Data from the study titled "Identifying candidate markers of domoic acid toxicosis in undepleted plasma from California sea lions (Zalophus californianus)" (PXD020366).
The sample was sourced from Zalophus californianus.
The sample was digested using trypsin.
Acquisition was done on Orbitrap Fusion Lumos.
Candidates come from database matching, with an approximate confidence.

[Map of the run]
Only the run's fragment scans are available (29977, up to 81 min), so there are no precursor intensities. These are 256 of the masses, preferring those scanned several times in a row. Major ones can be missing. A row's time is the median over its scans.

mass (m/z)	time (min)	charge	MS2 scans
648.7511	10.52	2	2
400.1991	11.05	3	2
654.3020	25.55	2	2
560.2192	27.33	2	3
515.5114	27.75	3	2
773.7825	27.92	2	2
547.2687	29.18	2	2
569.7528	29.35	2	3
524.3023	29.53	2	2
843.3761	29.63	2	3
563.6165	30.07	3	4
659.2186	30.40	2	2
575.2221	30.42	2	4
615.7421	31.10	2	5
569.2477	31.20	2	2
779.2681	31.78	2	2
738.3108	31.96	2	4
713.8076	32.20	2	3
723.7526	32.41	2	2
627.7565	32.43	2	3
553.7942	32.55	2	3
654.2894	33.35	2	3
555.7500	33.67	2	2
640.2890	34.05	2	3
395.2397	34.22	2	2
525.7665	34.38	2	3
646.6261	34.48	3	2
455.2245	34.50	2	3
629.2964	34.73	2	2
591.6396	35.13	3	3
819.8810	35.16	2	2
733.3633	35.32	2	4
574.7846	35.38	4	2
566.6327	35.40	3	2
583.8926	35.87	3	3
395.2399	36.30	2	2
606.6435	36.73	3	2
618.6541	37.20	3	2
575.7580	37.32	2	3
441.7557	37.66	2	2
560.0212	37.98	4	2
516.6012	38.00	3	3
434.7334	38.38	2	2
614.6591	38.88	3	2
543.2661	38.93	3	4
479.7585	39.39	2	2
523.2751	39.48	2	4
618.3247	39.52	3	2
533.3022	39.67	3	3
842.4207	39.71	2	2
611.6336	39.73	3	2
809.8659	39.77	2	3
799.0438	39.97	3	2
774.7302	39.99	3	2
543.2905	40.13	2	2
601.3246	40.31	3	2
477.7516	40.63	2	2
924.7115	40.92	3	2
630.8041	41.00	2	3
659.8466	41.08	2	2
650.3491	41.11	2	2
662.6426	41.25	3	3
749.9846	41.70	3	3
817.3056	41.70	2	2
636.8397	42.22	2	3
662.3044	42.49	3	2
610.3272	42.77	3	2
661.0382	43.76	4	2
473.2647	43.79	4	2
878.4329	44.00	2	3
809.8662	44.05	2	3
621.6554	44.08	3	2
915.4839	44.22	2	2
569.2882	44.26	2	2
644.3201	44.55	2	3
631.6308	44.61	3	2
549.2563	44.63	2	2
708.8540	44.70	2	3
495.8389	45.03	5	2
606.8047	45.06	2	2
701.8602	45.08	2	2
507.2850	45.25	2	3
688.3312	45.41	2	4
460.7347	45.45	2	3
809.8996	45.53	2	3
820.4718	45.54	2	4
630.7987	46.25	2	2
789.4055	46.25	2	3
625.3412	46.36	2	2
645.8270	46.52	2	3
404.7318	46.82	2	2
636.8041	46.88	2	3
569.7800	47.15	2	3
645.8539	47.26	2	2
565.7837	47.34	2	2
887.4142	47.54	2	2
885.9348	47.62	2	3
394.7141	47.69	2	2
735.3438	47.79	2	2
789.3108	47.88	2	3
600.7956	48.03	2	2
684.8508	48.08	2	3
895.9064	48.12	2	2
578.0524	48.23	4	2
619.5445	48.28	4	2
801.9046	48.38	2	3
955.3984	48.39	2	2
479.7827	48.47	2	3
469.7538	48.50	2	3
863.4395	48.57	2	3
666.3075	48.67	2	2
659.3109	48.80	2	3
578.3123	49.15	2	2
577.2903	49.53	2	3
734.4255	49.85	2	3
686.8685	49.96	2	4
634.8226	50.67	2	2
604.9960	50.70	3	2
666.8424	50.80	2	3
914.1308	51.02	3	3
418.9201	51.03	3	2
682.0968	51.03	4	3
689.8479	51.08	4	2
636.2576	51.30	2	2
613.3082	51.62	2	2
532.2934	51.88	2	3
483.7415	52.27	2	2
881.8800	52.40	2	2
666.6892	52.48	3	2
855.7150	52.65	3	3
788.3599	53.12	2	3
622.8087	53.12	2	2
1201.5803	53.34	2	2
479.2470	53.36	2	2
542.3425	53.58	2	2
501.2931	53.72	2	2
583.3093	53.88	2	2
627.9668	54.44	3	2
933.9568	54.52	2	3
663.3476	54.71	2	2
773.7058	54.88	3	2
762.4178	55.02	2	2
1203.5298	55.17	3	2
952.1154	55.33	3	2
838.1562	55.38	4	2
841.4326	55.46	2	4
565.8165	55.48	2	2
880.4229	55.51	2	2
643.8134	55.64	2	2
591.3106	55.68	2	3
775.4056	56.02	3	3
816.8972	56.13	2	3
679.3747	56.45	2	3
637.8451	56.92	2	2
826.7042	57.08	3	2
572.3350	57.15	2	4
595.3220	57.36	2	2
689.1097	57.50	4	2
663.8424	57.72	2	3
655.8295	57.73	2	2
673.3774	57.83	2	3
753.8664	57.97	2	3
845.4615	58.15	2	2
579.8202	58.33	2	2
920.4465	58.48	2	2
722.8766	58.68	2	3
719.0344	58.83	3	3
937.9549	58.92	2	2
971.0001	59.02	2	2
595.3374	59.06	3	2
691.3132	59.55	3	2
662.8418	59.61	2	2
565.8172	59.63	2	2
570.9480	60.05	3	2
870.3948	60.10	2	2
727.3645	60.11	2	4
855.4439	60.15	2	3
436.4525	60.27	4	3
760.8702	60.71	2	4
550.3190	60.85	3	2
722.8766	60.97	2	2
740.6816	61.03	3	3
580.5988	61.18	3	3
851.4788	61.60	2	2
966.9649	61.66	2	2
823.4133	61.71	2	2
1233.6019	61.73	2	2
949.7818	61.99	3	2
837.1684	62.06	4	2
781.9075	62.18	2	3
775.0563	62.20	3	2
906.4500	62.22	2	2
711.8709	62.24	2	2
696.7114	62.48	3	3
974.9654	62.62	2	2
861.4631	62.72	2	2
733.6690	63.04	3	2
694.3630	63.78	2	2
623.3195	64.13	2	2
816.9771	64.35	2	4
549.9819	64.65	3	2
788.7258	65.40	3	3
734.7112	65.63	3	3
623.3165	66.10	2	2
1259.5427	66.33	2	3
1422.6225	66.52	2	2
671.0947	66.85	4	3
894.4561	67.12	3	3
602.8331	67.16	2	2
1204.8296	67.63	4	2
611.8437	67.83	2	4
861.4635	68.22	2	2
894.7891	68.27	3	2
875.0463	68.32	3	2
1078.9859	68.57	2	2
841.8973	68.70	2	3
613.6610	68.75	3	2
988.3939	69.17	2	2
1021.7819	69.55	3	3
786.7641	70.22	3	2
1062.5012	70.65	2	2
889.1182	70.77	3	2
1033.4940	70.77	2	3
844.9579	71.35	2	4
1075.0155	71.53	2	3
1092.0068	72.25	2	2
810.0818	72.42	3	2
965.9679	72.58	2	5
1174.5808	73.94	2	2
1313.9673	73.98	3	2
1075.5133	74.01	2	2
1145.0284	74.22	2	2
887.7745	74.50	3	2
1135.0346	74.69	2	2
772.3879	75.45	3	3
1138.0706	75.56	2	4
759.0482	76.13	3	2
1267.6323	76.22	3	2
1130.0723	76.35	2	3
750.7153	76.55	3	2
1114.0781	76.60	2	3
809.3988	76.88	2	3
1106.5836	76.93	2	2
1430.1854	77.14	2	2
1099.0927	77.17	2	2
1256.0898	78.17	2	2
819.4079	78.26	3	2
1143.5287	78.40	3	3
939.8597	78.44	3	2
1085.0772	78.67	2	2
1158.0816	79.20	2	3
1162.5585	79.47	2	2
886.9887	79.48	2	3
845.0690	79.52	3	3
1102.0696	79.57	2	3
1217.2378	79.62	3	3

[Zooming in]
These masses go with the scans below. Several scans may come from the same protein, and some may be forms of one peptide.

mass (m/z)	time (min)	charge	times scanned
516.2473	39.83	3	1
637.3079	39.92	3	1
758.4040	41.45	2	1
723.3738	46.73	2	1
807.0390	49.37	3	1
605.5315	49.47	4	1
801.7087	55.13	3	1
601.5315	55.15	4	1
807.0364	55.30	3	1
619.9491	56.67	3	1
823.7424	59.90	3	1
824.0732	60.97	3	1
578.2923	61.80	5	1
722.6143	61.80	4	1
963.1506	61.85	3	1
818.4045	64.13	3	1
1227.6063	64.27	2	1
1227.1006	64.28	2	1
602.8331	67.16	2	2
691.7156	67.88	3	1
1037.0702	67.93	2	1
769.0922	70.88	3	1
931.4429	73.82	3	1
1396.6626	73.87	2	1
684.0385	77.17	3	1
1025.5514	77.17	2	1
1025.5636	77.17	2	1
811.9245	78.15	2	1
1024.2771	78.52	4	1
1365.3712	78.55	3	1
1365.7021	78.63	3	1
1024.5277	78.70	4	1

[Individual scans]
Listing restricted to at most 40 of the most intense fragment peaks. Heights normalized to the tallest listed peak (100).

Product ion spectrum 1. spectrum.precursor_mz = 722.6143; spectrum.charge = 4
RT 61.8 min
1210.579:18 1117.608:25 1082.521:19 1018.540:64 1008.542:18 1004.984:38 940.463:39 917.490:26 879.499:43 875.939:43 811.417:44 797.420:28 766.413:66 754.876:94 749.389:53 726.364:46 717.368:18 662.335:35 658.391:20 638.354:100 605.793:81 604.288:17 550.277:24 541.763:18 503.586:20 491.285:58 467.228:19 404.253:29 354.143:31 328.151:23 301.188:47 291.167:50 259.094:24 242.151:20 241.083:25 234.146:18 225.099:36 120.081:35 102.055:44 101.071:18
Putative peptide: SHELHLNNHQIQGLEEELQFSLGSK
Match probability: 99%
From: Complement C4-B-like (LOC113927201, A0A6J2DQU4)
Peaks accounted for: Q immonium = 101.071; E immonium = 102.055; F immonium = 120.081; b(2) = 225.099; y(2) = 234.146; int. EE-18 = 241.083; int. QI = 242.151; int. EE = 259.094; y(3) = 291.167; b(3) = 354.143; y(4) = 404.253; b(4) = 467.228; y(5) = 491.285; b(13)^3+ = 503.586; b(9)^2+ = 541.763; b(5) = 604.288; b(10)^2+ = 605.793; y(6) = 638.354; b(11)^2+ = 662.335; b(6) = 717.368; b(12)^2+ = 726.364; y(7)-17 = 749.389; b(13)^2+ = 754.876; y(7) = 766.413; b(14)^2+ = 811.417; b(15)^2+ = 875.939; y(8) = 879.499; b(16)^2+ = 940.463; b(17)^2+ = 1004.984; y(9) = 1008.542; b(9) = 1082.521; b(10) = 1210.579

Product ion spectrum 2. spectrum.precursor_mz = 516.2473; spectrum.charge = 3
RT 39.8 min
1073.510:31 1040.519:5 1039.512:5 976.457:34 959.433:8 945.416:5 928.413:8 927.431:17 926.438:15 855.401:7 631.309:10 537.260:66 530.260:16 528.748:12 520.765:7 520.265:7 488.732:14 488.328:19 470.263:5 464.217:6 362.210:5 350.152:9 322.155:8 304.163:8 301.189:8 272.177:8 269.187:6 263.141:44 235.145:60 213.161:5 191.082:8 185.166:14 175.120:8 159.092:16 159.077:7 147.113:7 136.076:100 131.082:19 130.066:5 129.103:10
Putative peptide: SAYWIASHTPEER
Match probability: 99%
From: Complement C4-B-like (LOC113927201, A0A6J2DQU4)
Peaks accounted for: a(2) = 131.082; Y immonium = 136.076; b(2) = 159.077; W immonium = 159.092; y(1) = 175.120; y(2) = 304.163; y(9)^2+ = 520.265; y(9)^2+ isotope = 520.765; y(4) = 530.260; y(5) = 631.309; y(7) = 855.401; y(8) = 926.438

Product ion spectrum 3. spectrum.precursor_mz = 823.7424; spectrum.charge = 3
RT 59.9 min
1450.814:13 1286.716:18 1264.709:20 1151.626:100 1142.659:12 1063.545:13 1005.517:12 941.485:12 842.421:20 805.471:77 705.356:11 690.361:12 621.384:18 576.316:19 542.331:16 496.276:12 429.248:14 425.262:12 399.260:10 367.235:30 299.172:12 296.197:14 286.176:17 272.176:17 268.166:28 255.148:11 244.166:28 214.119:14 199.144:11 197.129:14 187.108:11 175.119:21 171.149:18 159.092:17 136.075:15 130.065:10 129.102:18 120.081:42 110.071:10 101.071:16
Putative peptide: WLLM[Oxidation]QQQADGSFQDPSPVLHR
Match probability: 50%
Alternatives: W[Oxidation]LLMQQQADGSFQDPSPVLHR [10%]
From: Complement C4-B-like (LOC113927201, A0A6J2DQU4), if the peptide is right
Peaks accounted for (first sequence): Q immonium = 101.071; H immonium = 110.071; F immonium = 120.081; W immonium = 159.092; y(1) = 175.119; a(2) = 272.176; y(3) = 425.262; y(5) = 621.384; y(7) = 805.471

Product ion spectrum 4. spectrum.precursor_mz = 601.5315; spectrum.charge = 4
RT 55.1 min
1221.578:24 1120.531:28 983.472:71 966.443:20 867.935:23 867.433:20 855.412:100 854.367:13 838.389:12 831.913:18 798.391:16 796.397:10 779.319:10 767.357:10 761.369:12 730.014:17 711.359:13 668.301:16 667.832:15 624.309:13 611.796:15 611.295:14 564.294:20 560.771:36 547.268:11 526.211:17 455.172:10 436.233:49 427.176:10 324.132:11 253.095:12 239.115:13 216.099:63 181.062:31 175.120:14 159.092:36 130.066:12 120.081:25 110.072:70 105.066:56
Putative peptide: SQMADHAAAWLTHQGSFQGGFR
Match probability: 99%
From: Complement C4-B-like (LOC113927201, A0A6J2DQU4)
Peaks accounted for: H immonium = 110.072; F immonium = 120.081; W immonium = 159.092; y(1) = 175.120; b(2) = 216.099; int. TH = 239.115; int. DH = 253.095; int. ADH = 324.132; y(4) = 436.233; int. MADH = 455.172; y(5)-17 = 547.268; y(10)^2+ = 560.771; y(5) = 564.294; y(11)^2+ = 611.295; y(11)^2+ isotope = 611.796; y(17)^3+ = 624.309; y(12)^2+ = 667.832; y(6) = 711.359; y(20)^3+ = 730.014; y(14)^2+ = 796.397; y(7) = 798.391; y(15)^2+ = 831.913; y(8)-17 = 838.389; y(8) = 855.412; y(16)^2+ = 867.433; y(16)^2+ isotope = 867.935; y(9)-17 = 966.443; y(9) = 983.472; y(10) = 1120.531; y(11) = 1221.578

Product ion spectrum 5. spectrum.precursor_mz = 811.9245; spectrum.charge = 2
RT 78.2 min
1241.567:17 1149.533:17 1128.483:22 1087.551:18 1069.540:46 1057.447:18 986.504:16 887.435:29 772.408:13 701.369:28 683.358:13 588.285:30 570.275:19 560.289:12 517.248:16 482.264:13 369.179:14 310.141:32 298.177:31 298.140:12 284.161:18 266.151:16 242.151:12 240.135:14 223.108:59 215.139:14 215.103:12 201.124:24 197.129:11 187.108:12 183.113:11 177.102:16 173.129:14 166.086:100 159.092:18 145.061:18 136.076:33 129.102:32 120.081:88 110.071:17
Putative peptide: AGLSGMAIADVTLLSGF
Match probability: 99%
From: Complement C4-B-like (LOC113927201, A0A6J2DQU4)
Peaks accounted for: F immonium = 120.081; int. SG = 145.061; y(1) = 166.086; int. LS-28 = 173.129; int. LS-18 = 183.113; int. DV-28 = 187.108; int. TL-18 = 197.129; int. LS = 201.124; int. DV = 215.103; int. TL = 215.139; y(2) = 223.108; b(3) = 242.151; y(3) = 310.141; b(6) = 517.248; a(7) = 560.289; b(7)-18 = 570.275; b(7) = 588.285; b(8)-18 = 683.358; b(8) = 701.369; b(9) = 772.408; b(10) = 887.435; b(11) = 986.504; b(12)-18 = 1069.540; b(12) = 1087.551

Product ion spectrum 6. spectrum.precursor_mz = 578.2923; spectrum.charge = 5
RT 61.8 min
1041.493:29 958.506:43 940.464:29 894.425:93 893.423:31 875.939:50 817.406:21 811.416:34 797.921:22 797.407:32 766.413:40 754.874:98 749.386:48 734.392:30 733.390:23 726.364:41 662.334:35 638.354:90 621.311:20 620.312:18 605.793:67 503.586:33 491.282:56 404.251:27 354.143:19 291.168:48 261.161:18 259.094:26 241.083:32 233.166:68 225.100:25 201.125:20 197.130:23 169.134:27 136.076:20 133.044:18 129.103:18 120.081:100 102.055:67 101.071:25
Same neutral mass as scan 1, at another charge and at about the same time. Shared peaks include scan 1's b(14)^2+, b(15)^2+, b(16)^2+, y(3), y(4), y(5), y(6) and y(7).
Putative peptide: SHELHLNNHQIQGLEEELQFSLGSK
Match probability: 99%
From: Complement C4-B-like (LOC113927201, A0A6J2DQU4)
Peaks accounted for: Q immonium = 101.071; E immonium = 102.055; F immonium = 120.081; y(1)-18 = 129.103; int. SL = 201.125; b(2) = 225.100; int. EE-18 = 241.083; int. EE = 259.094; y(3) = 291.168; b(3) = 354.143; y(4) = 404.251; y(5) = 491.282; b(13)^3+ = 503.586; b(10)^2+ = 605.793; y(6) = 638.354; b(11)^2+ = 662.334; b(12)^2+ = 726.364; y(7)-17 = 749.386; b(13)^2+ = 754.874; y(7) = 766.413; b(14)^2+ = 811.416; b(15)^2+ = 875.939; b(16)^2+ = 940.464

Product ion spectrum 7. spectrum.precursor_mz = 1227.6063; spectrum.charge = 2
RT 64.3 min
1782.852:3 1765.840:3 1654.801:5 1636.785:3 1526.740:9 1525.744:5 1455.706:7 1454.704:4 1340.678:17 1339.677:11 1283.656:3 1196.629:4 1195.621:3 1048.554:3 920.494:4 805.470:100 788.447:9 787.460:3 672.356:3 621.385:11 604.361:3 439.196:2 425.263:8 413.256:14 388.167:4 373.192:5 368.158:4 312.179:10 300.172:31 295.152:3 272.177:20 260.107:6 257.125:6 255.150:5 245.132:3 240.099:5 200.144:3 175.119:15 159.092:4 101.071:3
Putative peptide: WLLMQQQADGSFQDPSPVLHR isolated at M+1
Match probability: 85%
Alternatives: WLLMQQQ[Deamidated]ADGSFQDPSPVLHR [10%]
From: Complement C4-B-like (LOC113927201, A0A6J2DQU4)
Peaks accounted for (first sequence): Q immonium = 101.071; W immonium = 159.092; y(1) = 175.119; int. LM = 245.132; int. QQ = 257.125; int. MQ = 260.107; a(2) = 272.177; y(2)-17 = 295.152; b(2) = 300.172; y(2) = 312.179; int. LMQ = 373.192; int. MQQ = 388.167; b(3) = 413.256; y(3) = 425.263; y(5)-17 = 604.361; y(5) = 621.385; b(5) = 672.356; y(7)-18 = 787.460; y(7)-17 = 788.447; y(7) = 805.470; y(8) = 920.494; y(9) = 1048.554; y(10) = 1195.621; y(10) isotope = 1196.629; y(12) = 1339.677; y(12) isotope = 1340.678; y(13) = 1454.704; y(13) isotope = 1455.706; y(14) = 1525.744; y(14) isotope = 1526.740; y(15)-17 = 1636.785

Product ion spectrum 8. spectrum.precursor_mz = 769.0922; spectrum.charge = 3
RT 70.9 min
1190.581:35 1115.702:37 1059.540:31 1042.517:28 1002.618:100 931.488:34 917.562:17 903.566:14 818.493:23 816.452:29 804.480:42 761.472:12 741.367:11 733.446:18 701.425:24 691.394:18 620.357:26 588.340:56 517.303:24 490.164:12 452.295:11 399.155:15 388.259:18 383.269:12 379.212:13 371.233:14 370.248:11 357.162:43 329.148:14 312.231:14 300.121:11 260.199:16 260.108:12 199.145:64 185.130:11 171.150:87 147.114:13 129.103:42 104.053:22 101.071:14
Putative peptide: VVIALQHGLAIMQDDIAEQLK
Match probability: 99%
From: Complement C4-B-like (LOC113927201, A0A6J2DQU4)
Peaks accounted for: Q immonium = 101.071; M immonium = 104.053; y(1)-18 = 129.103; y(1) = 147.114; a(2) = 171.150; int. IA = 185.130; b(2) = 199.145; int. MQ = 260.108; y(2) = 260.199; b(3) = 312.231; int. AEQ = 329.148; y(3)-18 = 370.248; y(3)-17 = 371.233; int. LQH = 379.212; b(4) = 383.269; y(3) = 388.259; int. MQDD = 490.164; y(4) = 517.303; y(5) = 588.340; y(6) = 701.425; b(7) = 761.472; y(7) = 816.452; b(8) = 818.493; y(8) = 931.488; b(10) = 1002.618; y(9)-17 = 1042.517; y(9) = 1059.540; b(11) = 1115.702; y(10) = 1190.581

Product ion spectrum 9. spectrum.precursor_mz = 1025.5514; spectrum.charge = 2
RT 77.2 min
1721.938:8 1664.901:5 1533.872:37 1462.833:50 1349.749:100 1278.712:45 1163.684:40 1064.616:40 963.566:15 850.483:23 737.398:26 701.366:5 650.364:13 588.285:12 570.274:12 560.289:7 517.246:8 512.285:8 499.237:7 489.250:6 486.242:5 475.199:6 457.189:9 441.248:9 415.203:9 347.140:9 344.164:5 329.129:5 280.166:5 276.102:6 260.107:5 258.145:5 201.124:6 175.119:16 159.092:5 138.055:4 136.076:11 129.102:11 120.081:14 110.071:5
Relative to scan 5, this peptide measures about 427.25 Da heavier. Recurring here: scan 5's b(6), b(7) and b(8). Shifted by that mass: that scan's y(2) to 650.364 (y(6) here), y(3) to 737.398 (y(7) here).
Putative peptide: AGLSGMAIADVTLLSGFSALR
Match probability: 99%
From: Complement C4-B-like (LOC113927201, A0A6J2DQU4)
Peaks accounted for: F immonium = 120.081; y(1) = 175.119; int. LS = 201.124; int. GLS = 258.145; int. GMA = 260.107; int. SGM = 276.102; int. SGMA = 347.140; a(6) = 489.250; b(6)-18 = 499.237; b(6) = 517.246; a(7) = 560.289; b(7)-18 = 570.274; b(7) = 588.285; y(6) = 650.364; b(8) = 701.366; y(7) = 737.398; y(8) = 850.483; y(9) = 963.566; y(10) = 1064.616; y(11) = 1163.684; y(12) = 1278.712; y(13) = 1349.749; y(14) = 1462.833; y(15) = 1533.872; y(16) = 1664.901; y(17) = 1721.938

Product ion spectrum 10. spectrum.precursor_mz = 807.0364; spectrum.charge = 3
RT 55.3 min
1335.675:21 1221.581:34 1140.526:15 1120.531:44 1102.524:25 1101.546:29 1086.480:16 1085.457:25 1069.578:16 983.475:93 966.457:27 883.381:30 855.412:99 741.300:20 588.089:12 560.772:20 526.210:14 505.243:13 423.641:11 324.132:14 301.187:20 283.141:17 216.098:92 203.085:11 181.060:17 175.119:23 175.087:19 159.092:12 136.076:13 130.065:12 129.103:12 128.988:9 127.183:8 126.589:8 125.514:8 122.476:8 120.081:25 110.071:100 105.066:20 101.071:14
Compared with scan 4, the neutral mass is about 15.99 Da heavier. The peaks in common include scan 4's b(2), y(1), y(8), y(9), y(10), y(10)^2+ and y(11).
Putative peptide: SQMADHAAAW[Oxidation]LTHQGSFQGGFR
Match probability: 70%
Alternatives: SQM[Oxidation]ADHAAAWLTHQGSFQGGFR [20%]
From: Complement C4-B-like (LOC113927201, A0A6J2DQU4)
Peaks accounted for (first sequence): Q immonium = 101.071; H immonium = 110.071; F immonium = 120.081; W immonium = 159.092; y(1) = 175.119; int. MA = 203.085; b(2) = 216.098; int. ADH = 324.132; y(10)^2+ = 560.772; b(7) = 741.300; y(8) = 855.412; b(9) = 883.381; y(9)-17 = 966.457; y(9) = 983.475; b(10) = 1085.457; y(20)^2+ = 1102.524; y(10) = 1120.531; y(11) = 1221.581

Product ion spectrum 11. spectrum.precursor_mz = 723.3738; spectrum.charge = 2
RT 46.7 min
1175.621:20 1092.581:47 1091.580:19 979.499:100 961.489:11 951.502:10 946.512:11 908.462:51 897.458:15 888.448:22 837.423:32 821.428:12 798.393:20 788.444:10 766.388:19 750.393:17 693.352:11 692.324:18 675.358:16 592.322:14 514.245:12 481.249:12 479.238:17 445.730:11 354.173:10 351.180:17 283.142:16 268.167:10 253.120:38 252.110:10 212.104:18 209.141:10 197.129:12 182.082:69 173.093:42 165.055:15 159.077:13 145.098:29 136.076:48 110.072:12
Putative peptide: ASAGTLGAHAAAITAY
Match probability: 98%
From: Complement C4-B-like (LOC113927201, A0A6J2DQU4)
Peaks accounted for: H immonium = 110.072; Y immonium = 136.076; int. TA-28 = 145.098; b(2) = 159.077; int. TA = 173.093; y(1) = 182.082; b(3)-18 = 212.104; y(2) = 253.120; int. AHAA = 351.180; b(11)-18^2+ = 445.730; b(12)-18^2+ = 481.249; b(9) = 766.388; b(10) = 837.423; b(11) = 908.462; a(12) = 951.502; b(12)-18 = 961.489; b(12) = 979.499; b(13) = 1092.581; b(14)-18 = 1175.621

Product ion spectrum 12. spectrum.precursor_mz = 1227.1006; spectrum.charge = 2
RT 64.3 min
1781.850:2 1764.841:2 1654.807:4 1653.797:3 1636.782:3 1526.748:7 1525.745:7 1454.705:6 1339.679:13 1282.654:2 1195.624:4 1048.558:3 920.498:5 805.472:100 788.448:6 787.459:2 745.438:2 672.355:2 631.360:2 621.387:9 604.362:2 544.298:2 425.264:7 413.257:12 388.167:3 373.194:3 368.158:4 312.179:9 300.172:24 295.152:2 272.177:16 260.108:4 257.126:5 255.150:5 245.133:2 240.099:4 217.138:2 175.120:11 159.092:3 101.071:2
Putative peptide: WLLMQQQADGSFQDPSPVLHR
Match probability: 99%
From: Complement C4-B-like (LOC113927201, A0A6J2DQU4)
Peaks accounted for: Q immonium = 101.071; W immonium = 159.092; y(1) = 175.120; int. LM-28 = 217.138; int. LM = 245.133; int. QQ = 257.126; int. MQ = 260.108; a(2) = 272.177; y(2)-17 = 295.152; b(2) = 300.172; y(2) = 312.179; int. LMQ = 373.194; int. MQQ = 388.167; b(3) = 413.257; y(3) = 425.264; b(4) = 544.298; y(5)-17 = 604.362; y(5) = 621.387; int. PSPVLH = 631.360; b(5) = 672.355; y(7)-18 = 787.459; y(7)-17 = 788.448; y(7) = 805.472; y(8) = 920.498; y(9) = 1048.558; y(10) = 1195.624; y(11) = 1282.654; y(12) = 1339.679; y(13) = 1454.705; y(14) = 1525.745; y(14) isotope = 1526.748; y(15)-17 = 1636.782; y(15) = 1653.797; y(15) isotope = 1654.807; y(16)-17 = 1764.841; y(16) = 1781.850

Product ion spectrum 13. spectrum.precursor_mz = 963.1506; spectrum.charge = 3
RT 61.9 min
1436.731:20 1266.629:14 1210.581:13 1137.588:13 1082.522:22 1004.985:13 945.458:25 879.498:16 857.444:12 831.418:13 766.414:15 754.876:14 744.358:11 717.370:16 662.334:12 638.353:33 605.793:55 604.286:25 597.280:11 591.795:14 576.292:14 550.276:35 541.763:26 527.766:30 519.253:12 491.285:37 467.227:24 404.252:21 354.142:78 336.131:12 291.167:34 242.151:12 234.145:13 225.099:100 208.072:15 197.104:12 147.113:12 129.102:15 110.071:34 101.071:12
Same neutral mass as scan 1, at another charge and at about the same time. Recurring here: that scan's b(17)^2+, y(2), y(3), y(4), y(5), y(6), y(7) and y(8).
Putative peptide: SHELHLNNHQIQGLEEELQFSLGSK
Match probability: 99%
From: Complement C4-B-like (LOC113927201, A0A6J2DQU4)
Peaks accounted for: Q immonium = 101.071; H immonium = 110.071; y(1)-18 = 129.102; y(1) = 147.113; a(2) = 197.104; b(2) = 225.099; y(2) = 234.145; int. QI = 242.151; y(3) = 291.167; b(3)-18 = 336.131; b(3) = 354.142; y(4) = 404.252; b(4) = 467.227; y(5) = 491.285; b(9)^2+ = 541.763; a(5) = 576.292; b(10)-17^2+ = 597.280; b(5) = 604.286; b(10)^2+ = 605.793; y(6) = 638.353; b(11)^2+ = 662.334; b(6) = 717.370; b(13)^2+ = 754.876; y(7) = 766.414; b(7) = 831.418; y(8) = 879.498; b(8) = 945.458; b(17)^2+ = 1004.985; b(9) = 1082.522; y(10) = 1137.588; b(10) = 1210.581; y(11) = 1266.629; y(13) = 1436.731

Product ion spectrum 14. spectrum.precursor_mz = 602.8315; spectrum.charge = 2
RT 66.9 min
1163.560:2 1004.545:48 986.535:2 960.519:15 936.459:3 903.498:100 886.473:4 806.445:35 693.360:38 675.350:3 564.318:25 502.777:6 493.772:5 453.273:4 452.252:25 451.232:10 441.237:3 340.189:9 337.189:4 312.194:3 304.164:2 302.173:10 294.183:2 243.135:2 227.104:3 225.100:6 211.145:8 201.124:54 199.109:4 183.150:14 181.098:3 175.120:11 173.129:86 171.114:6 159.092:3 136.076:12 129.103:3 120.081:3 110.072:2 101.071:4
Putative peptide: TVTPLELFER
Match probability: 99%
From: Complement C4-B-like (LOC113927201, A0A6J2DQU4)
Peaks accounted for: F immonium = 120.081; int. TP-28 = 171.114; a(2) = 173.129; y(1) = 175.120; int. TP-18 = 181.098; int. PL-28 = 183.150; int. TP = 199.109; b(2) = 201.124; int. PL = 211.145; int. LE = 243.135; int. TPL-18 = 294.183; b(3) = 302.173; y(2) = 304.164; int. TPL = 312.194; int. PLE = 340.189; int. TPLE = 441.237; y(3) = 451.232; y(7)^2+ = 452.252; int. PLEL = 453.273; y(8)-18^2+ = 493.772; y(8)^2+ = 502.777; y(4) = 564.318; y(5)-18 = 675.350; y(5) = 693.360; y(6) = 806.445; y(7)-17 = 886.473; y(7) = 903.498; y(8)-18 = 986.535; y(8) = 1004.545

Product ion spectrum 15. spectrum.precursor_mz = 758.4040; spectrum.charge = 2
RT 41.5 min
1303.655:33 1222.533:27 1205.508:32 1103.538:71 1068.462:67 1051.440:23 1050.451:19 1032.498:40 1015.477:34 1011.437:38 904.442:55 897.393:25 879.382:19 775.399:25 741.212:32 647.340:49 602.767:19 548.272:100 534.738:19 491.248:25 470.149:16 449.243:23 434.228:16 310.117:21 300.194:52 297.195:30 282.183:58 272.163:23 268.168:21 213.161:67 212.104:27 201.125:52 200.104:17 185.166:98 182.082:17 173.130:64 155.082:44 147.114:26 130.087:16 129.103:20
Putative peptide: VLSLAQEQVGGSAEK
Match probability: 99%
From: Complement C4-B-like (LOC113927201, A0A6J2DQU4)
Peaks accounted for: y(1)-18 = 129.103; y(1)-17 = 130.087; y(1) = 147.114; int. LS-28 = 173.130; a(2) = 185.166; int. AQ = 200.104; int. LS = 201.125; b(2) = 213.161; int. SLA = 272.163; b(3)-18 = 282.183; b(3) = 300.194; y(4) = 434.228; y(5) = 491.248; y(6) = 548.272; y(7) = 647.340; y(8) = 775.399; y(9) = 904.442; y(10)-17 = 1015.477; y(10) = 1032.498; y(11) = 1103.538; y(13) = 1303.655

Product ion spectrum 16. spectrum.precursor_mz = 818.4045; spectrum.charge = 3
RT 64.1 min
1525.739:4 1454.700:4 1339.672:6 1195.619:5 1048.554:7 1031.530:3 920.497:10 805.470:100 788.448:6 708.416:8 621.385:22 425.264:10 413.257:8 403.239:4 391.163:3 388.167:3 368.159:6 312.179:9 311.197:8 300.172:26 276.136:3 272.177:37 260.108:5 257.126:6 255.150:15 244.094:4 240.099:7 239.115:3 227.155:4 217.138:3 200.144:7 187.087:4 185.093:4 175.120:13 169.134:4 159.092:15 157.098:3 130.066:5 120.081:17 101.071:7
The same neutral mass as scan 12, in a different charge state and at about the same time. The peaks in common include that scan's y(5), y(7), y(8), y(9), y(10), y(12), y(13) and y(14).
Putative peptide: WLLMQQQADGSFQDPSPVLHR
Match probability: 99%
From: Complement C4-B-like (LOC113927201, A0A6J2DQU4)
Peaks accounted for: Q immonium = 101.071; F immonium = 120.081; int. PS-28 = 157.098; W immonium = 159.092; y(1) = 175.120; int. PS = 185.093; int. QD = 244.094; int. QQ = 257.126; int. MQ = 260.108; a(2) = 272.177; int. FQ = 276.136; b(2) = 300.172; y(5)^2+ = 311.197; y(2) = 312.179; int. MQQ = 388.167; int. FQD = 391.163; y(7)^2+ = 403.239; b(3) = 413.257; y(3) = 425.264; y(5) = 621.385; y(6) = 708.416; y(7)-17 = 788.448; y(7) = 805.470; y(8) = 920.497; y(9)-17 = 1031.530; y(9) = 1048.554; y(10) = 1195.619; y(12) = 1339.672; y(13) = 1454.700; y(14) = 1525.739

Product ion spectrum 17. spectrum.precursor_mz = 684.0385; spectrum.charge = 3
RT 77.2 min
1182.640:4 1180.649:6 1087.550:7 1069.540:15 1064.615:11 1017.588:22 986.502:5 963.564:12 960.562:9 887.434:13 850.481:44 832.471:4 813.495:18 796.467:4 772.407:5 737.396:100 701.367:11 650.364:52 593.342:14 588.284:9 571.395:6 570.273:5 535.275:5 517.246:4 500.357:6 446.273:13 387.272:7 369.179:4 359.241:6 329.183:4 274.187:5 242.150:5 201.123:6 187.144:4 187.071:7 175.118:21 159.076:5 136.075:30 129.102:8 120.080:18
Same neutral mass as scan 9, in a different charge state and at about the same time. Recurring here: scan 9's b(7), b(8), y(1), y(6), y(7), y(8), y(9) and y(10).
Putative peptide: AGLSGMAIADVTLLSGFSALR
Match probability: 99%
From: Complement C4-B-like (LOC113927201, A0A6J2DQU4)
Peaks accounted for: F immonium = 120.080; int. SA = 159.076; y(1) = 175.118; int. AD = 187.071; int. LS = 201.123; b(3) = 242.150; b(4) = 329.183; y(3) = 359.241; y(4) = 446.273; b(6) = 517.246; b(7)-18 = 570.273; b(7) = 588.284; y(5) = 593.342; y(6) = 650.364; b(8) = 701.367; y(7) = 737.396; b(9) = 772.407; y(8)-18 = 832.471; y(8) = 850.481; b(10) = 887.434; y(9) = 963.564; b(11) = 986.502; y(10) = 1064.615; b(12)-18 = 1069.540; b(12) = 1087.550

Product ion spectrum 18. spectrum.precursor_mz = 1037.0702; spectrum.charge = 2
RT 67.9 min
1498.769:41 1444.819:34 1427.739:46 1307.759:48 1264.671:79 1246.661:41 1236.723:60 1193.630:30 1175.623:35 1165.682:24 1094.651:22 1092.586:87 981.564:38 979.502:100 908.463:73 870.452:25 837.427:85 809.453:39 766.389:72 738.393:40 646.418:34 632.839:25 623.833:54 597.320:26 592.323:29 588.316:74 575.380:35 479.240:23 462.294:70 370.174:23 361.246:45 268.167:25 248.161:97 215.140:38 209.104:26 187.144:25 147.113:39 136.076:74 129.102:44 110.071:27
Against scan 11, the neutral mass is about 627.39 Da heavier. Shared peaks include scan 11's b(9), b(10), b(11), b(12) and b(13).
Putative peptide: ASAGTLGAHAAAITAYALTLTK
Match probability: 99%
From: Complement C4-B-like (LOC113927201, A0A6J2DQU4)
Peaks accounted for: H immonium = 110.071; y(1)-18 = 129.102; Y immonium = 136.076; y(1) = 147.113; int. TL-28 = 187.144; int. AH = 209.104; int. TL = 215.140; y(2) = 248.161; y(3) = 361.246; b(5)-18 = 370.174; y(4) = 462.294; y(5) = 575.380; b(14)-18^2+ = 588.316; b(14)^2+ = 597.320; b(15)-18^2+ = 623.833; b(15)^2+ = 632.839; y(6) = 646.418; a(9) = 738.393; b(9) = 766.389; b(10) = 837.427; b(11) = 908.463; b(12) = 979.502; y(9) = 981.564; b(13) = 1092.586; y(10) = 1094.651; y(11) = 1165.682; b(14)-18 = 1175.623; b(14) = 1193.630; y(12) = 1236.723; b(15)-18 = 1246.661; b(15) = 1264.671; y(13) = 1307.759; b(16) = 1427.739; y(14) = 1444.819; b(17) = 1498.769

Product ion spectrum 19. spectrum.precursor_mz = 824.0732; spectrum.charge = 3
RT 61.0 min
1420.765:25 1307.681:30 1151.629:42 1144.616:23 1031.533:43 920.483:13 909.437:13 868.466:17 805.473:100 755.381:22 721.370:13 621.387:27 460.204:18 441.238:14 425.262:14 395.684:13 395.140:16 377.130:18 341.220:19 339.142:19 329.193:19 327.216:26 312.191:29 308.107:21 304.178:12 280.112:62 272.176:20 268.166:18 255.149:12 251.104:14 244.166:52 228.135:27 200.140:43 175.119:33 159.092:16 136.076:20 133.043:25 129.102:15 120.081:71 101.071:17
Putative peptide: WLLM[Oxidation]QQQADGSFQDPSPVLHR isolated at M+1
Match probability: 85%
From: Complement C4-B-like (LOC113927201, A0A6J2DQU4)
Peaks accounted for: Q immonium = 101.071; F immonium = 120.081; W immonium = 159.092; y(1) = 175.119; a(2) = 272.176; y(3) = 425.262; y(5) = 621.387; y(7) = 805.473; y(8) = 920.483; y(9)-17 = 1031.533

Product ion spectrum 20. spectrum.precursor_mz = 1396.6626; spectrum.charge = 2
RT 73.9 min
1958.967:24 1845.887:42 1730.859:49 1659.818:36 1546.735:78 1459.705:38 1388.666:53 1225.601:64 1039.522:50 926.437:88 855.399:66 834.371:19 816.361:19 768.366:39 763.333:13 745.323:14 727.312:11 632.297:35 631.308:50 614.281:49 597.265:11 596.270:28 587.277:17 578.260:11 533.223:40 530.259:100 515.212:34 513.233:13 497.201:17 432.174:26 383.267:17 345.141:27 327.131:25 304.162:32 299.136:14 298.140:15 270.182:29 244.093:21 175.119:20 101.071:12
Against scan 2, this peptide measures about 1245.59 Da heavier. Recurring here: that scan's y(1), y(2), y(4), y(5), y(7) and y(8).
Putative peptide: STQDTVMALDALSAYWIASHTPEER
Match probability: 99%
From: Complement C4-B-like (LOC113927201, A0A6J2DQU4)
Peaks accounted for: Q immonium = 101.071; y(1) = 175.119; int. QD = 244.093; b(3)-18 = 299.136; y(2) = 304.162; int. TQD-18 = 327.131; int. TQD = 345.141; b(4) = 432.174; y(4)-17 = 513.233; b(5)-18 = 515.212; y(4) = 530.259; b(5) = 533.223; b(6)-18 = 614.281; y(5) = 631.308; b(6) = 632.297; b(7)-18 = 745.323; b(7) = 763.333; y(6) = 768.366; b(8)-18 = 816.361; b(8) = 834.371; y(7) = 855.399; y(8) = 926.437; y(9) = 1039.522; y(10) = 1225.601; y(11) = 1388.666; y(12) = 1459.705; y(13) = 1546.735; y(14) = 1659.818; y(15) = 1730.859; y(16) = 1845.887; y(17) = 1958.967

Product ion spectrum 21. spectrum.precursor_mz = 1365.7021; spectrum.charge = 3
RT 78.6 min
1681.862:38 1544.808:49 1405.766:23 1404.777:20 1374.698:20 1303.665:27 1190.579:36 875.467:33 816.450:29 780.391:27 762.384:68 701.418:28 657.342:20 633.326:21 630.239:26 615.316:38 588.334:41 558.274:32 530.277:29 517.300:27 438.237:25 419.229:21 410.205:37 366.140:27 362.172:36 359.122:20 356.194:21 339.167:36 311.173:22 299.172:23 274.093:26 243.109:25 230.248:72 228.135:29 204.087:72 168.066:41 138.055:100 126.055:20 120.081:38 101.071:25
Putative peptide: AMQGGLVGDDENVALTAFVVIALQHGLAIMQDDIAEQLK isolated at M+1
Match probability: 80%
Alternatives: AMQGGLVGDDEN[Deamidated]VALTAFVVIALQHGLAIMQDDIAEQLK [5%]
From: Complement C4-B-like (LOC113927201, A0A6J2DQU4)
Peaks accounted for (first sequence): Q immonium = 101.071; F immonium = 120.081; int. GGL = 228.135; int. QGG = 243.109; int. QGGL = 356.194; int. DEN = 359.122; int. TAFV = 419.229; y(4) = 517.300; y(9)^2+ = 530.277; b(6) = 558.274; y(5) = 588.334; b(7) = 657.342; y(6) = 701.418; y(7) = 816.450; y(10) = 1190.579; y(11) = 1303.665; y(12) = 1374.698; y(26)^2+ = 1404.777; y(14) = 1544.808; y(15) = 1681.862

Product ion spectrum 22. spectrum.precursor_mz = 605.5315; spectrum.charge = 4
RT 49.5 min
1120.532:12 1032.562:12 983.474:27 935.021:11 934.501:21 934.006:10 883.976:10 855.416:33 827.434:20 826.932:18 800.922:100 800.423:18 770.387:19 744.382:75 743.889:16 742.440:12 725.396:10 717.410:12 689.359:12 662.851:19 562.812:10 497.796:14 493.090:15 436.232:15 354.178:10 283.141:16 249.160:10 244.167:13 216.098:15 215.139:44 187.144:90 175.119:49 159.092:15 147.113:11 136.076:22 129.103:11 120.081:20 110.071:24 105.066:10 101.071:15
Compared with scan 4, the neutral mass is about 16.00 Da heavier. Recurring here: that scan's b(2), y(1), y(4), y(8), y(9) and y(10).
Putative peptide: SQM[Oxidation]ADHAAAWLTHQGSFQGGFR
Match probability: 90%
From: Complement C4-B-like (LOC113927201, A0A6J2DQU4)
Peaks accounted for: Q immonium = 101.071; H immonium = 110.071; F immonium = 120.081; W immonium = 159.092; y(1) = 175.119; b(2) = 216.098; y(4) = 436.232; y(8) = 855.416; y(9) = 983.474; y(10) = 1120.532

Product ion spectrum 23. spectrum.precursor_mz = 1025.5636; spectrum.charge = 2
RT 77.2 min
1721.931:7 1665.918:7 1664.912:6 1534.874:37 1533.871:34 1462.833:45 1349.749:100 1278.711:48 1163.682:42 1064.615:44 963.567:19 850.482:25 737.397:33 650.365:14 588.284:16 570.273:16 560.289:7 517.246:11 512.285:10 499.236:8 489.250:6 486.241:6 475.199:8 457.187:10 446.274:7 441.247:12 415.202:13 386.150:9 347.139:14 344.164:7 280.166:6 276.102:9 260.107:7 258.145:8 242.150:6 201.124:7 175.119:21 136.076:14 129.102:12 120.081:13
Same neutral mass as scan 17, in a different charge state and at about the same time. Recurring here: that scan's b(7), y(1), y(4), y(6), y(7), y(8), y(9) and y(10).
Putative peptide: AGLSGMAIADVTLLSGFSALR
Match probability: 90%
From: Complement C4-B-like (LOC113927201, A0A6J2DQU4)
Peaks accounted for: F immonium = 120.081; y(1) = 175.119; int. LS = 201.124; b(3) = 242.150; int. GLS = 258.145; int. GMA = 260.107; int. SGM = 276.102; int. SGMA = 347.139; y(4) = 446.274; a(6) = 489.250; b(6)-18 = 499.236; b(6) = 517.246; a(7) = 560.289; b(7)-18 = 570.273; b(7) = 588.284; y(6) = 650.365; y(7) = 737.397; y(8) = 850.482; y(9) = 963.567; y(10) = 1064.615; y(11) = 1163.682; y(12) = 1278.711; y(13) = 1349.749; y(14) = 1462.833; y(15) = 1533.871; y(15) isotope = 1534.874; y(16) = 1664.912; y(16) isotope = 1665.918; y(17) = 1721.931

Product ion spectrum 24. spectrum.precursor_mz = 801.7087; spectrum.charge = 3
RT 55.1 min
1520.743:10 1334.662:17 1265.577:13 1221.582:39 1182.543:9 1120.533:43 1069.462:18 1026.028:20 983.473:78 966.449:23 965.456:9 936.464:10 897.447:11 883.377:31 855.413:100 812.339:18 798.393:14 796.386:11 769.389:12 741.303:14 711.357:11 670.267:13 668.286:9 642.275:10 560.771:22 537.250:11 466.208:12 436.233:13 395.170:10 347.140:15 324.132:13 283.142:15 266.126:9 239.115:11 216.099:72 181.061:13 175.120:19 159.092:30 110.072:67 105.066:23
Same neutral mass as scan 4, in a different charge state and at about the same time. The peaks in common include that scan's y(4), y(6), y(7), y(8), y(9), y(10), y(10)^2+ and y(11).
Putative peptide: SQMADHAAAWLTHQGSFQGGFR
Match probability: 99%
From: Complement C4-B-like (LOC113927201, A0A6J2DQU4)
Peaks accounted for: H immonium = 110.072; W immonium = 159.092; y(1) = 175.120; b(2) = 216.099; int. TH = 239.115; int. HQ = 266.126; int. ADH = 324.132; b(3) = 347.140; int. ADHA = 395.170; y(4) = 436.233; y(10)^2+ = 560.771; b(6) = 670.267; y(6) = 711.357; b(7) = 741.303; y(7) = 798.393; b(8) = 812.339; y(8) = 855.413; b(9) = 883.377; y(9)-18 = 965.456; y(9)-17 = 966.449; y(9) = 983.473; b(10) = 1069.462; y(10) = 1120.533; b(11) = 1182.543; y(11) = 1221.582; b(12)-18 = 1265.577; y(12) = 1334.662; y(13) = 1520.743

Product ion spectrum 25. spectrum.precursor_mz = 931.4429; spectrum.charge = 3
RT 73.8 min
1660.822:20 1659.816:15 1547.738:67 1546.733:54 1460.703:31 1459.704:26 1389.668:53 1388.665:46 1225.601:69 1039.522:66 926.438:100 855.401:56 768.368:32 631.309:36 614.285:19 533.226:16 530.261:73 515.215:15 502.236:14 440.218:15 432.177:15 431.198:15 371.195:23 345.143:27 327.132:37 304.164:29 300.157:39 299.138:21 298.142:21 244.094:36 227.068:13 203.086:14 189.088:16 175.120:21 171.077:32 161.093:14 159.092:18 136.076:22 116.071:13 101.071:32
The same neutral mass as scan 20, in a different charge state and at about the same time. Shared peaks include that scan's y(7), y(8), y(9), y(10), y(11), y(12), y(13) and y(14).
Putative peptide: STQDTVMALDALSAYWIASHTPEER
Match probability: 99%
From: Complement C4-B-like (LOC113927201, A0A6J2DQU4)
Peaks accounted for: Q immonium = 101.071; Y immonium = 136.076; W immonium = 159.092; a(2) = 161.093; b(2)-18 = 171.077; y(1) = 175.120; b(2) = 189.088; int. MA = 203.086; int. QD = 244.094; b(3)-18 = 299.138; int. ALD = 300.157; y(2) = 304.164; int. TQD-18 = 327.132; int. TQD = 345.143; int. ALDA = 371.195; int. MALD = 431.198; b(4) = 432.177; b(5)-18 = 515.215; y(4) = 530.261; b(5) = 533.226; b(6)-18 = 614.285; y(5) = 631.309; y(6) = 768.368; y(7) = 855.401; y(8) = 926.438; y(9) = 1039.522; y(10) = 1225.601; y(11) = 1388.665; y(11) isotope = 1389.668; y(12) = 1459.704; y(12) isotope = 1460.703; y(13) = 1546.733; y(13) isotope = 1547.738; y(14) = 1659.816; y(14) isotope = 1660.822

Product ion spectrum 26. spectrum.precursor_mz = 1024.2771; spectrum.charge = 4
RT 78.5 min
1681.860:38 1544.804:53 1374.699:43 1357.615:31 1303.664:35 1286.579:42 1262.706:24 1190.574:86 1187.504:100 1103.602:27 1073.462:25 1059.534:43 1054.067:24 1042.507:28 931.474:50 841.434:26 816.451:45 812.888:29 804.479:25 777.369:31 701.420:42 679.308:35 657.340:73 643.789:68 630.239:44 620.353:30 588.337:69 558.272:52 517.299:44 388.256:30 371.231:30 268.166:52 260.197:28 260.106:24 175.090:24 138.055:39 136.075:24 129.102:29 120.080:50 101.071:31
Relative to scan 8, the neutral mass is about 1788.82 Da heavier. Shared peaks include that scan's y(3), y(4), y(5), y(6), y(7), y(8), y(9) and y(10).
Putative peptide: AMQGGLVGDDENVALTAFVVIALQHGLAIMQDDIAEQLK
Match probability: 99%
From: Complement C4-B-like (LOC113927201, A0A6J2DQU4)
Peaks accounted for: Q immonium = 101.071; F immonium = 120.080; y(1)-18 = 129.102; a(2) = 175.090; int. MQ = 260.106; y(2) = 260.197; y(3)-17 = 371.231; y(3) = 388.256; y(4) = 517.299; b(6) = 558.272; y(5) = 588.337; b(7) = 657.340; y(6) = 701.420; y(7) = 816.451; y(15)^2+ = 841.434; y(8) = 931.474; y(9)-17 = 1042.507; y(19)^2+ = 1054.067; y(9) = 1059.534; b(11) = 1073.462; y(20)^2+ = 1103.602; b(12) = 1187.504; y(10) = 1190.574; b(13) = 1286.579; y(11) = 1303.664; b(14) = 1357.615; y(12) = 1374.699; y(14) = 1544.804; y(15) = 1681.860

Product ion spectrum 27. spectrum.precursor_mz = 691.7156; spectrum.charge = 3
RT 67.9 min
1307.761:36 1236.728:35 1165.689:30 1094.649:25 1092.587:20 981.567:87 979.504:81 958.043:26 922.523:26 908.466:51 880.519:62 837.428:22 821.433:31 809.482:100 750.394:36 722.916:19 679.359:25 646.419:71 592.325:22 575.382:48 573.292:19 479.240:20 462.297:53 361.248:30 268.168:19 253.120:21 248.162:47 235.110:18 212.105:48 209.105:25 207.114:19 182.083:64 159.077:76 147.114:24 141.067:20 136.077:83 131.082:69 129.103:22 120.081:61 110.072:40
The same neutral mass as scan 18, in a different charge state and at about the same time. The peaks in common include scan 18's y(4), y(5), y(6), y(9), y(10), y(11), y(12) and y(13).
Putative peptide: ASAGTLGAHAAAITAYALTLTK
Match probability: 99%
From: Complement C4-B-like (LOC113927201, A0A6J2DQU4)
Peaks accounted for: H immonium = 110.072; y(1)-18 = 129.103; a(2) = 131.082; Y immonium = 136.077; b(2)-18 = 141.067; y(1) = 147.114; b(2) = 159.077; int. AY-28 = 207.114; int. AH = 209.105; b(3)-18 = 212.105; int. AY = 235.110; y(2) = 248.162; y(3) = 361.248; y(4) = 462.297; y(5) = 575.382; y(6) = 646.419; y(14)^2+ = 722.916; y(7) = 809.482; b(10) = 837.428; y(8) = 880.519; b(11) = 908.466; y(19)^2+ = 922.523; y(20)^2+ = 958.043; b(12) = 979.504; y(9) = 981.567; b(13) = 1092.587; y(10) = 1094.649; y(11) = 1165.689; y(12) = 1236.728; y(13) = 1307.761

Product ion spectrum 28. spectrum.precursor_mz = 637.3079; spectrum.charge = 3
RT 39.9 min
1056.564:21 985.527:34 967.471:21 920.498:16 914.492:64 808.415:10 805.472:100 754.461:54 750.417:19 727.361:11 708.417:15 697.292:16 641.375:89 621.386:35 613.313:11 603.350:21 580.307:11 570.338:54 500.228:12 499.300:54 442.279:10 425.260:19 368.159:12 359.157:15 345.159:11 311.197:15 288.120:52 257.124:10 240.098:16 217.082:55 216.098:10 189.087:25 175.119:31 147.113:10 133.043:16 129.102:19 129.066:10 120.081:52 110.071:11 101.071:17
Compared with scan 12, this peptide measures about 543.28 Da lighter. The peaks in common include scan 12's y(1), y(3), y(5), y(7) and y(8).
Putative peptide: QQQADGSFQDPSPVLHR
Match probability: 90%
From: Complement C4-B-like (LOC113927201, A0A6J2DQU4)
Peaks accounted for: a(1) = 101.071; H immonium = 110.071; F immonium = 120.081; y(1) = 175.119; b(2)-17 = 240.098; b(2) = 257.124; y(5)^2+ = 311.197; b(3)-17 = 368.159; y(3) = 425.260; y(5) = 621.386; b(7)-18 = 697.292; y(6) = 708.417; y(7) = 805.472; y(8) = 920.498

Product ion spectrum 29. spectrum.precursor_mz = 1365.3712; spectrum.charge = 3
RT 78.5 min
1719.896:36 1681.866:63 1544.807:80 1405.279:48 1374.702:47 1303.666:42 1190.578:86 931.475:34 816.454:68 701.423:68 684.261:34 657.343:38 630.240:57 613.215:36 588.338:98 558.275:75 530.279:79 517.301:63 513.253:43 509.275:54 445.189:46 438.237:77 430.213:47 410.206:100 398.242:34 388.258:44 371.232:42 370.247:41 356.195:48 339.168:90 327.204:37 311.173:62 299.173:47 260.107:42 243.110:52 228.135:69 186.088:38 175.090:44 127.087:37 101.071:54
Same neutral mass as scan 26, in a different charge state and at about the same time. The peaks in common include that scan's y(6), y(7), y(8), y(10), y(11), y(12), y(14) and y(15).
Putative peptide: AMQGGLVGDDENVALTAFVVIALQHGLAIMQDDIAEQLK
Match probability: 90%
From: Complement C4-B-like (LOC113927201, A0A6J2DQU4)
Peaks accounted for: Q immonium = 101.071; a(2) = 175.090; int. QG = 186.088; int. GGL = 228.135; int. QGG = 243.110; int. MQ = 260.107; int. GGLV = 327.204; int. QGGL = 356.195; y(3)-18 = 370.247; y(3)-17 = 371.232; y(3) = 388.258; int. NVAL = 398.242; b(5) = 445.189; y(4) = 517.301; a(6) = 530.279; b(6) = 558.275; y(5) = 588.338; b(7) = 657.343; y(6) = 701.423; y(7) = 816.454; y(8) = 931.475; y(10) = 1190.578; y(11) = 1303.666; y(12) = 1374.702; y(14) = 1544.807; y(15) = 1681.866

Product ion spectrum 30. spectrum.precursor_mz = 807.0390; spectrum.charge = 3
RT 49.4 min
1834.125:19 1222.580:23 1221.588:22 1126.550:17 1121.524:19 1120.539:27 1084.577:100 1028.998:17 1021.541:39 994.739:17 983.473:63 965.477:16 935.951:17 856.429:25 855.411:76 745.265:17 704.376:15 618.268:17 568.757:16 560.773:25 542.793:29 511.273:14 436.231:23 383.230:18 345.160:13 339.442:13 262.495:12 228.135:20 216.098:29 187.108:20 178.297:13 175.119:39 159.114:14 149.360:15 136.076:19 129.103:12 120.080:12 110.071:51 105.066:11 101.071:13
Same neutral mass as scan 22, at another charge and at about the same time. The peaks in common include scan 22's b(2), y(1), y(4), y(8), y(9) and y(10).
Putative peptide: SQM[Oxidation]ADHAAAWLTHQGSFQGGFR
Match probability: 90%
From: Complement C4-B-like (LOC113927201, A0A6J2DQU4)
Peaks accounted for: Q immonium = 101.071; H immonium = 110.071; F immonium = 120.080; y(1) = 175.119; b(2) = 216.098; y(4) = 436.231; y(10)^2+ = 560.773; y(8) = 855.411; y(17)^2+ = 935.951; y(9)-18 = 965.477; y(9) = 983.473; y(19)^2+ = 1028.998; y(10) = 1120.539; y(11) = 1221.588

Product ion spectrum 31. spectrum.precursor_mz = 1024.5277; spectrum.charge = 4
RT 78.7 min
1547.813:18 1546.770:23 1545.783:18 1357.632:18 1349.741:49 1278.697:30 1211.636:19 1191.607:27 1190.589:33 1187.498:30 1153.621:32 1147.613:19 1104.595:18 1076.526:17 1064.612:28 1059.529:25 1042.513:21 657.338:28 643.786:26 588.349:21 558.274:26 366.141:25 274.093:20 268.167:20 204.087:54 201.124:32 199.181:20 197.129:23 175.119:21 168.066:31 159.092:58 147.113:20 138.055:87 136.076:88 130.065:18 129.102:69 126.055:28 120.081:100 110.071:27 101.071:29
Putative peptide: AMQGGLVGDDENVALTAFVVIALQHGLAIMQDDIAEQLK isolated at M+1
Match probability: 45%
Alternatives: AMQGGLVGDDENVALTAFVVIALQ[Deamidated]HGLAIMQDDIAEQLK [15%]
From: Complement C4-B-like (LOC113927201, A0A6J2DQU4), if the peptide is right
Peaks accounted for (first sequence): Q immonium = 101.071; H immonium = 110.071; F immonium = 120.081; y(1)-18 = 129.102; y(1) = 147.113; b(6) = 558.274; b(7) = 657.338; y(9)-17 = 1042.513; y(9) = 1059.529; b(12) = 1187.498; y(10) = 1190.589; b(14) = 1357.632

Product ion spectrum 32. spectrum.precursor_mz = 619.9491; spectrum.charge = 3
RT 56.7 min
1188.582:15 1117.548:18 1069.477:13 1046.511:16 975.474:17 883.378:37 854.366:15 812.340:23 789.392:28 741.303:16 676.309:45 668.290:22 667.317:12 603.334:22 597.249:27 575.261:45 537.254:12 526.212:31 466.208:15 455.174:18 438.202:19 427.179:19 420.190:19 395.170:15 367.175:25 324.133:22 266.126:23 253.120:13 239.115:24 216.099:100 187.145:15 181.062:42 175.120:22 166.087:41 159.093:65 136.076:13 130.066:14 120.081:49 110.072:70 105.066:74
Relative to scan 4, the neutral mass is about 545.27 Da lighter. The peaks in common include that scan's b(2). Moved by the same mass: that scan's y(6) to 166.087 (y(1) here), y(7) to 253.120 (y(2) here), y(9) to 438.202 (y(4) here), y(10) to 575.261 (y(5) here), y(11) to 676.309 (y(6) here).
Putative peptide: SQMADHAAAWLTHQGSF
Match probability: 99%
From: Complement C4-B-like (LOC113927201, A0A6J2DQU4)
Peaks accounted for: H immonium = 110.072; F immonium = 120.081; W immonium = 159.093; y(1) = 166.087; b(2) = 216.099; int. TH = 239.115; y(2) = 253.120; int. HQ = 266.126; int. ADH = 324.133; int. THQ = 367.175; int. ADHA = 395.170; y(4)-18 = 420.190; y(4) = 438.202; int. MADH = 455.174; y(5) = 575.261; y(6) = 676.309; b(7) = 741.303; y(7) = 789.392; b(8) = 812.340; b(9) = 883.378; y(8) = 975.474; y(9) = 1046.511; y(10) = 1117.548; y(11) = 1188.582

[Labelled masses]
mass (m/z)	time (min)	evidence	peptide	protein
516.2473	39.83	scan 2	SAYWIASHTPEER	Complement C4-B-like (A0A6J2DQU4)
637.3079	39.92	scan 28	QQQADGSFQDPSPVLHR	Complement C4-B-like (A0A6J2DQU4)
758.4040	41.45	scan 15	VLSLAQEQVGGSAEK	Complement C4-B-like (A0A6J2DQU4)
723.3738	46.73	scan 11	ASAGTLGAHAAAITAY	Complement C4-B-like (A0A6J2DQU4)
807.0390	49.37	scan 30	SQM[Oxidation]ADHAAAWLTHQGSFQGGFR	Complement C4-B-like (A0A6J2DQU4)
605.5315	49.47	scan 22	SQM[Oxidation]ADHAAAWLTHQGSFQGGFR	Complement C4-B-like (A0A6J2DQU4)
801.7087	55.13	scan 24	SQMADHAAAWLTHQGSFQGGFR	Complement C4-B-like (A0A6J2DQU4)
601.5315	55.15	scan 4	SQMADHAAAWLTHQGSFQGGFR	Complement C4-B-like (A0A6J2DQU4)
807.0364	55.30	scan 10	SQMADHAAAW[Oxidation]LTHQGSFQGGFR (site uncertain)	Complement C4-B-like (A0A6J2DQU4)
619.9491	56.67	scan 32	SQMADHAAAWLTHQGSF	Complement C4-B-like (A0A6J2DQU4)
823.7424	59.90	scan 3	WLLM[Oxidation]QQQADGSFQDPSPVLHR (uncertain)	Complement C4-B-like (A0A6J2DQU4), if the peptide is right
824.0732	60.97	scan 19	WLLM[Oxidation]QQQADGSFQDPSPVLHR isolated at M+1	Complement C4-B-like (A0A6J2DQU4)
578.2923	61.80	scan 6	SHELHLNNHQIQGLEEELQFSLGSK	Complement C4-B-like (A0A6J2DQU4)
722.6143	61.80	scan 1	SHELHLNNHQIQGLEEELQFSLGSK	Complement C4-B-like (A0A6J2DQU4)
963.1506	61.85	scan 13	SHELHLNNHQIQGLEEELQFSLGSK	Complement C4-B-like (A0A6J2DQU4)
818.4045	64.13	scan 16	WLLMQQQADGSFQDPSPVLHR	Complement C4-B-like (A0A6J2DQU4)
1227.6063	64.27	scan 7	WLLMQQQADGSFQDPSPVLHR isolated at M+1	Complement C4-B-like (A0A6J2DQU4)
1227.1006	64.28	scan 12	WLLMQQQADGSFQDPSPVLHR	Complement C4-B-like (A0A6J2DQU4)
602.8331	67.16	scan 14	TVTPLELFER	Complement C4-B-like (A0A6J2DQU4)
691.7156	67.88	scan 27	ASAGTLGAHAAAITAYALTLTK	Complement C4-B-like (A0A6J2DQU4)
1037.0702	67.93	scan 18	ASAGTLGAHAAAITAYALTLTK	Complement C4-B-like (A0A6J2DQU4)
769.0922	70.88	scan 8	VVIALQHGLAIMQDDIAEQLK	Complement C4-B-like (A0A6J2DQU4)
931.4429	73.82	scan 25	STQDTVMALDALSAYWIASHTPEER	Complement C4-B-like (A0A6J2DQU4)
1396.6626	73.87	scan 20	STQDTVMALDALSAYWIASHTPEER	Complement C4-B-like (A0A6J2DQU4)
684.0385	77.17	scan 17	AGLSGMAIADVTLLSGFSALR	Complement C4-B-like (A0A6J2DQU4)
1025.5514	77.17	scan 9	AGLSGMAIADVTLLSGFSALR	Complement C4-B-like (A0A6J2DQU4)
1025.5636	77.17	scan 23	AGLSGMAIADVTLLSGFSALR	Complement C4-B-like (A0A6J2DQU4)
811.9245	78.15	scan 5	AGLSGMAIADVTLLSGF	Complement C4-B-like (A0A6J2DQU4)
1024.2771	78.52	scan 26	AMQGGLVGDDENVALTAFVVIALQHGLAIMQDDIAEQLK	Complement C4-B-like (A0A6J2DQU4)
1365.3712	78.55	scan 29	AMQGGLVGDDENVALTAFVVIALQHGLAIMQDDIAEQLK	Complement C4-B-like (A0A6J2DQU4)
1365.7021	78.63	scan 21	AMQGGLVGDDENVALTAFVVIALQHGLAIMQDDIAEQLK isolated at M+1 (uncertain)	Complement C4-B-like (A0A6J2DQU4)
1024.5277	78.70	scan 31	AMQGGLVGDDENVALTAFVVIALQHGLAIMQDDIAEQLK isolated at M+1 (only a guess)	Complement C4-B-like (A0A6J2DQU4), if the peptide is right

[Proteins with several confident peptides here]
- Scans 1, 2, 4, 5, 6, 7, 8, 9, 10, 11, 12, 13, 14, 15, 16, 17, 18, 19, 20, 21, 22, 23, 24, 25, 26, 27, 28, 29, 30 and 32: 15 peptides of Complement C4-B-like (LOC113927201, A0A6J2DQU4). These scans cover residues 1083-1097, 1104-1163, 1181-1202, 1277-1323, 1339-1363, 1435-1444 and 1476-1496 of its 1742 residues. Scans 3 and 31 may belong here too.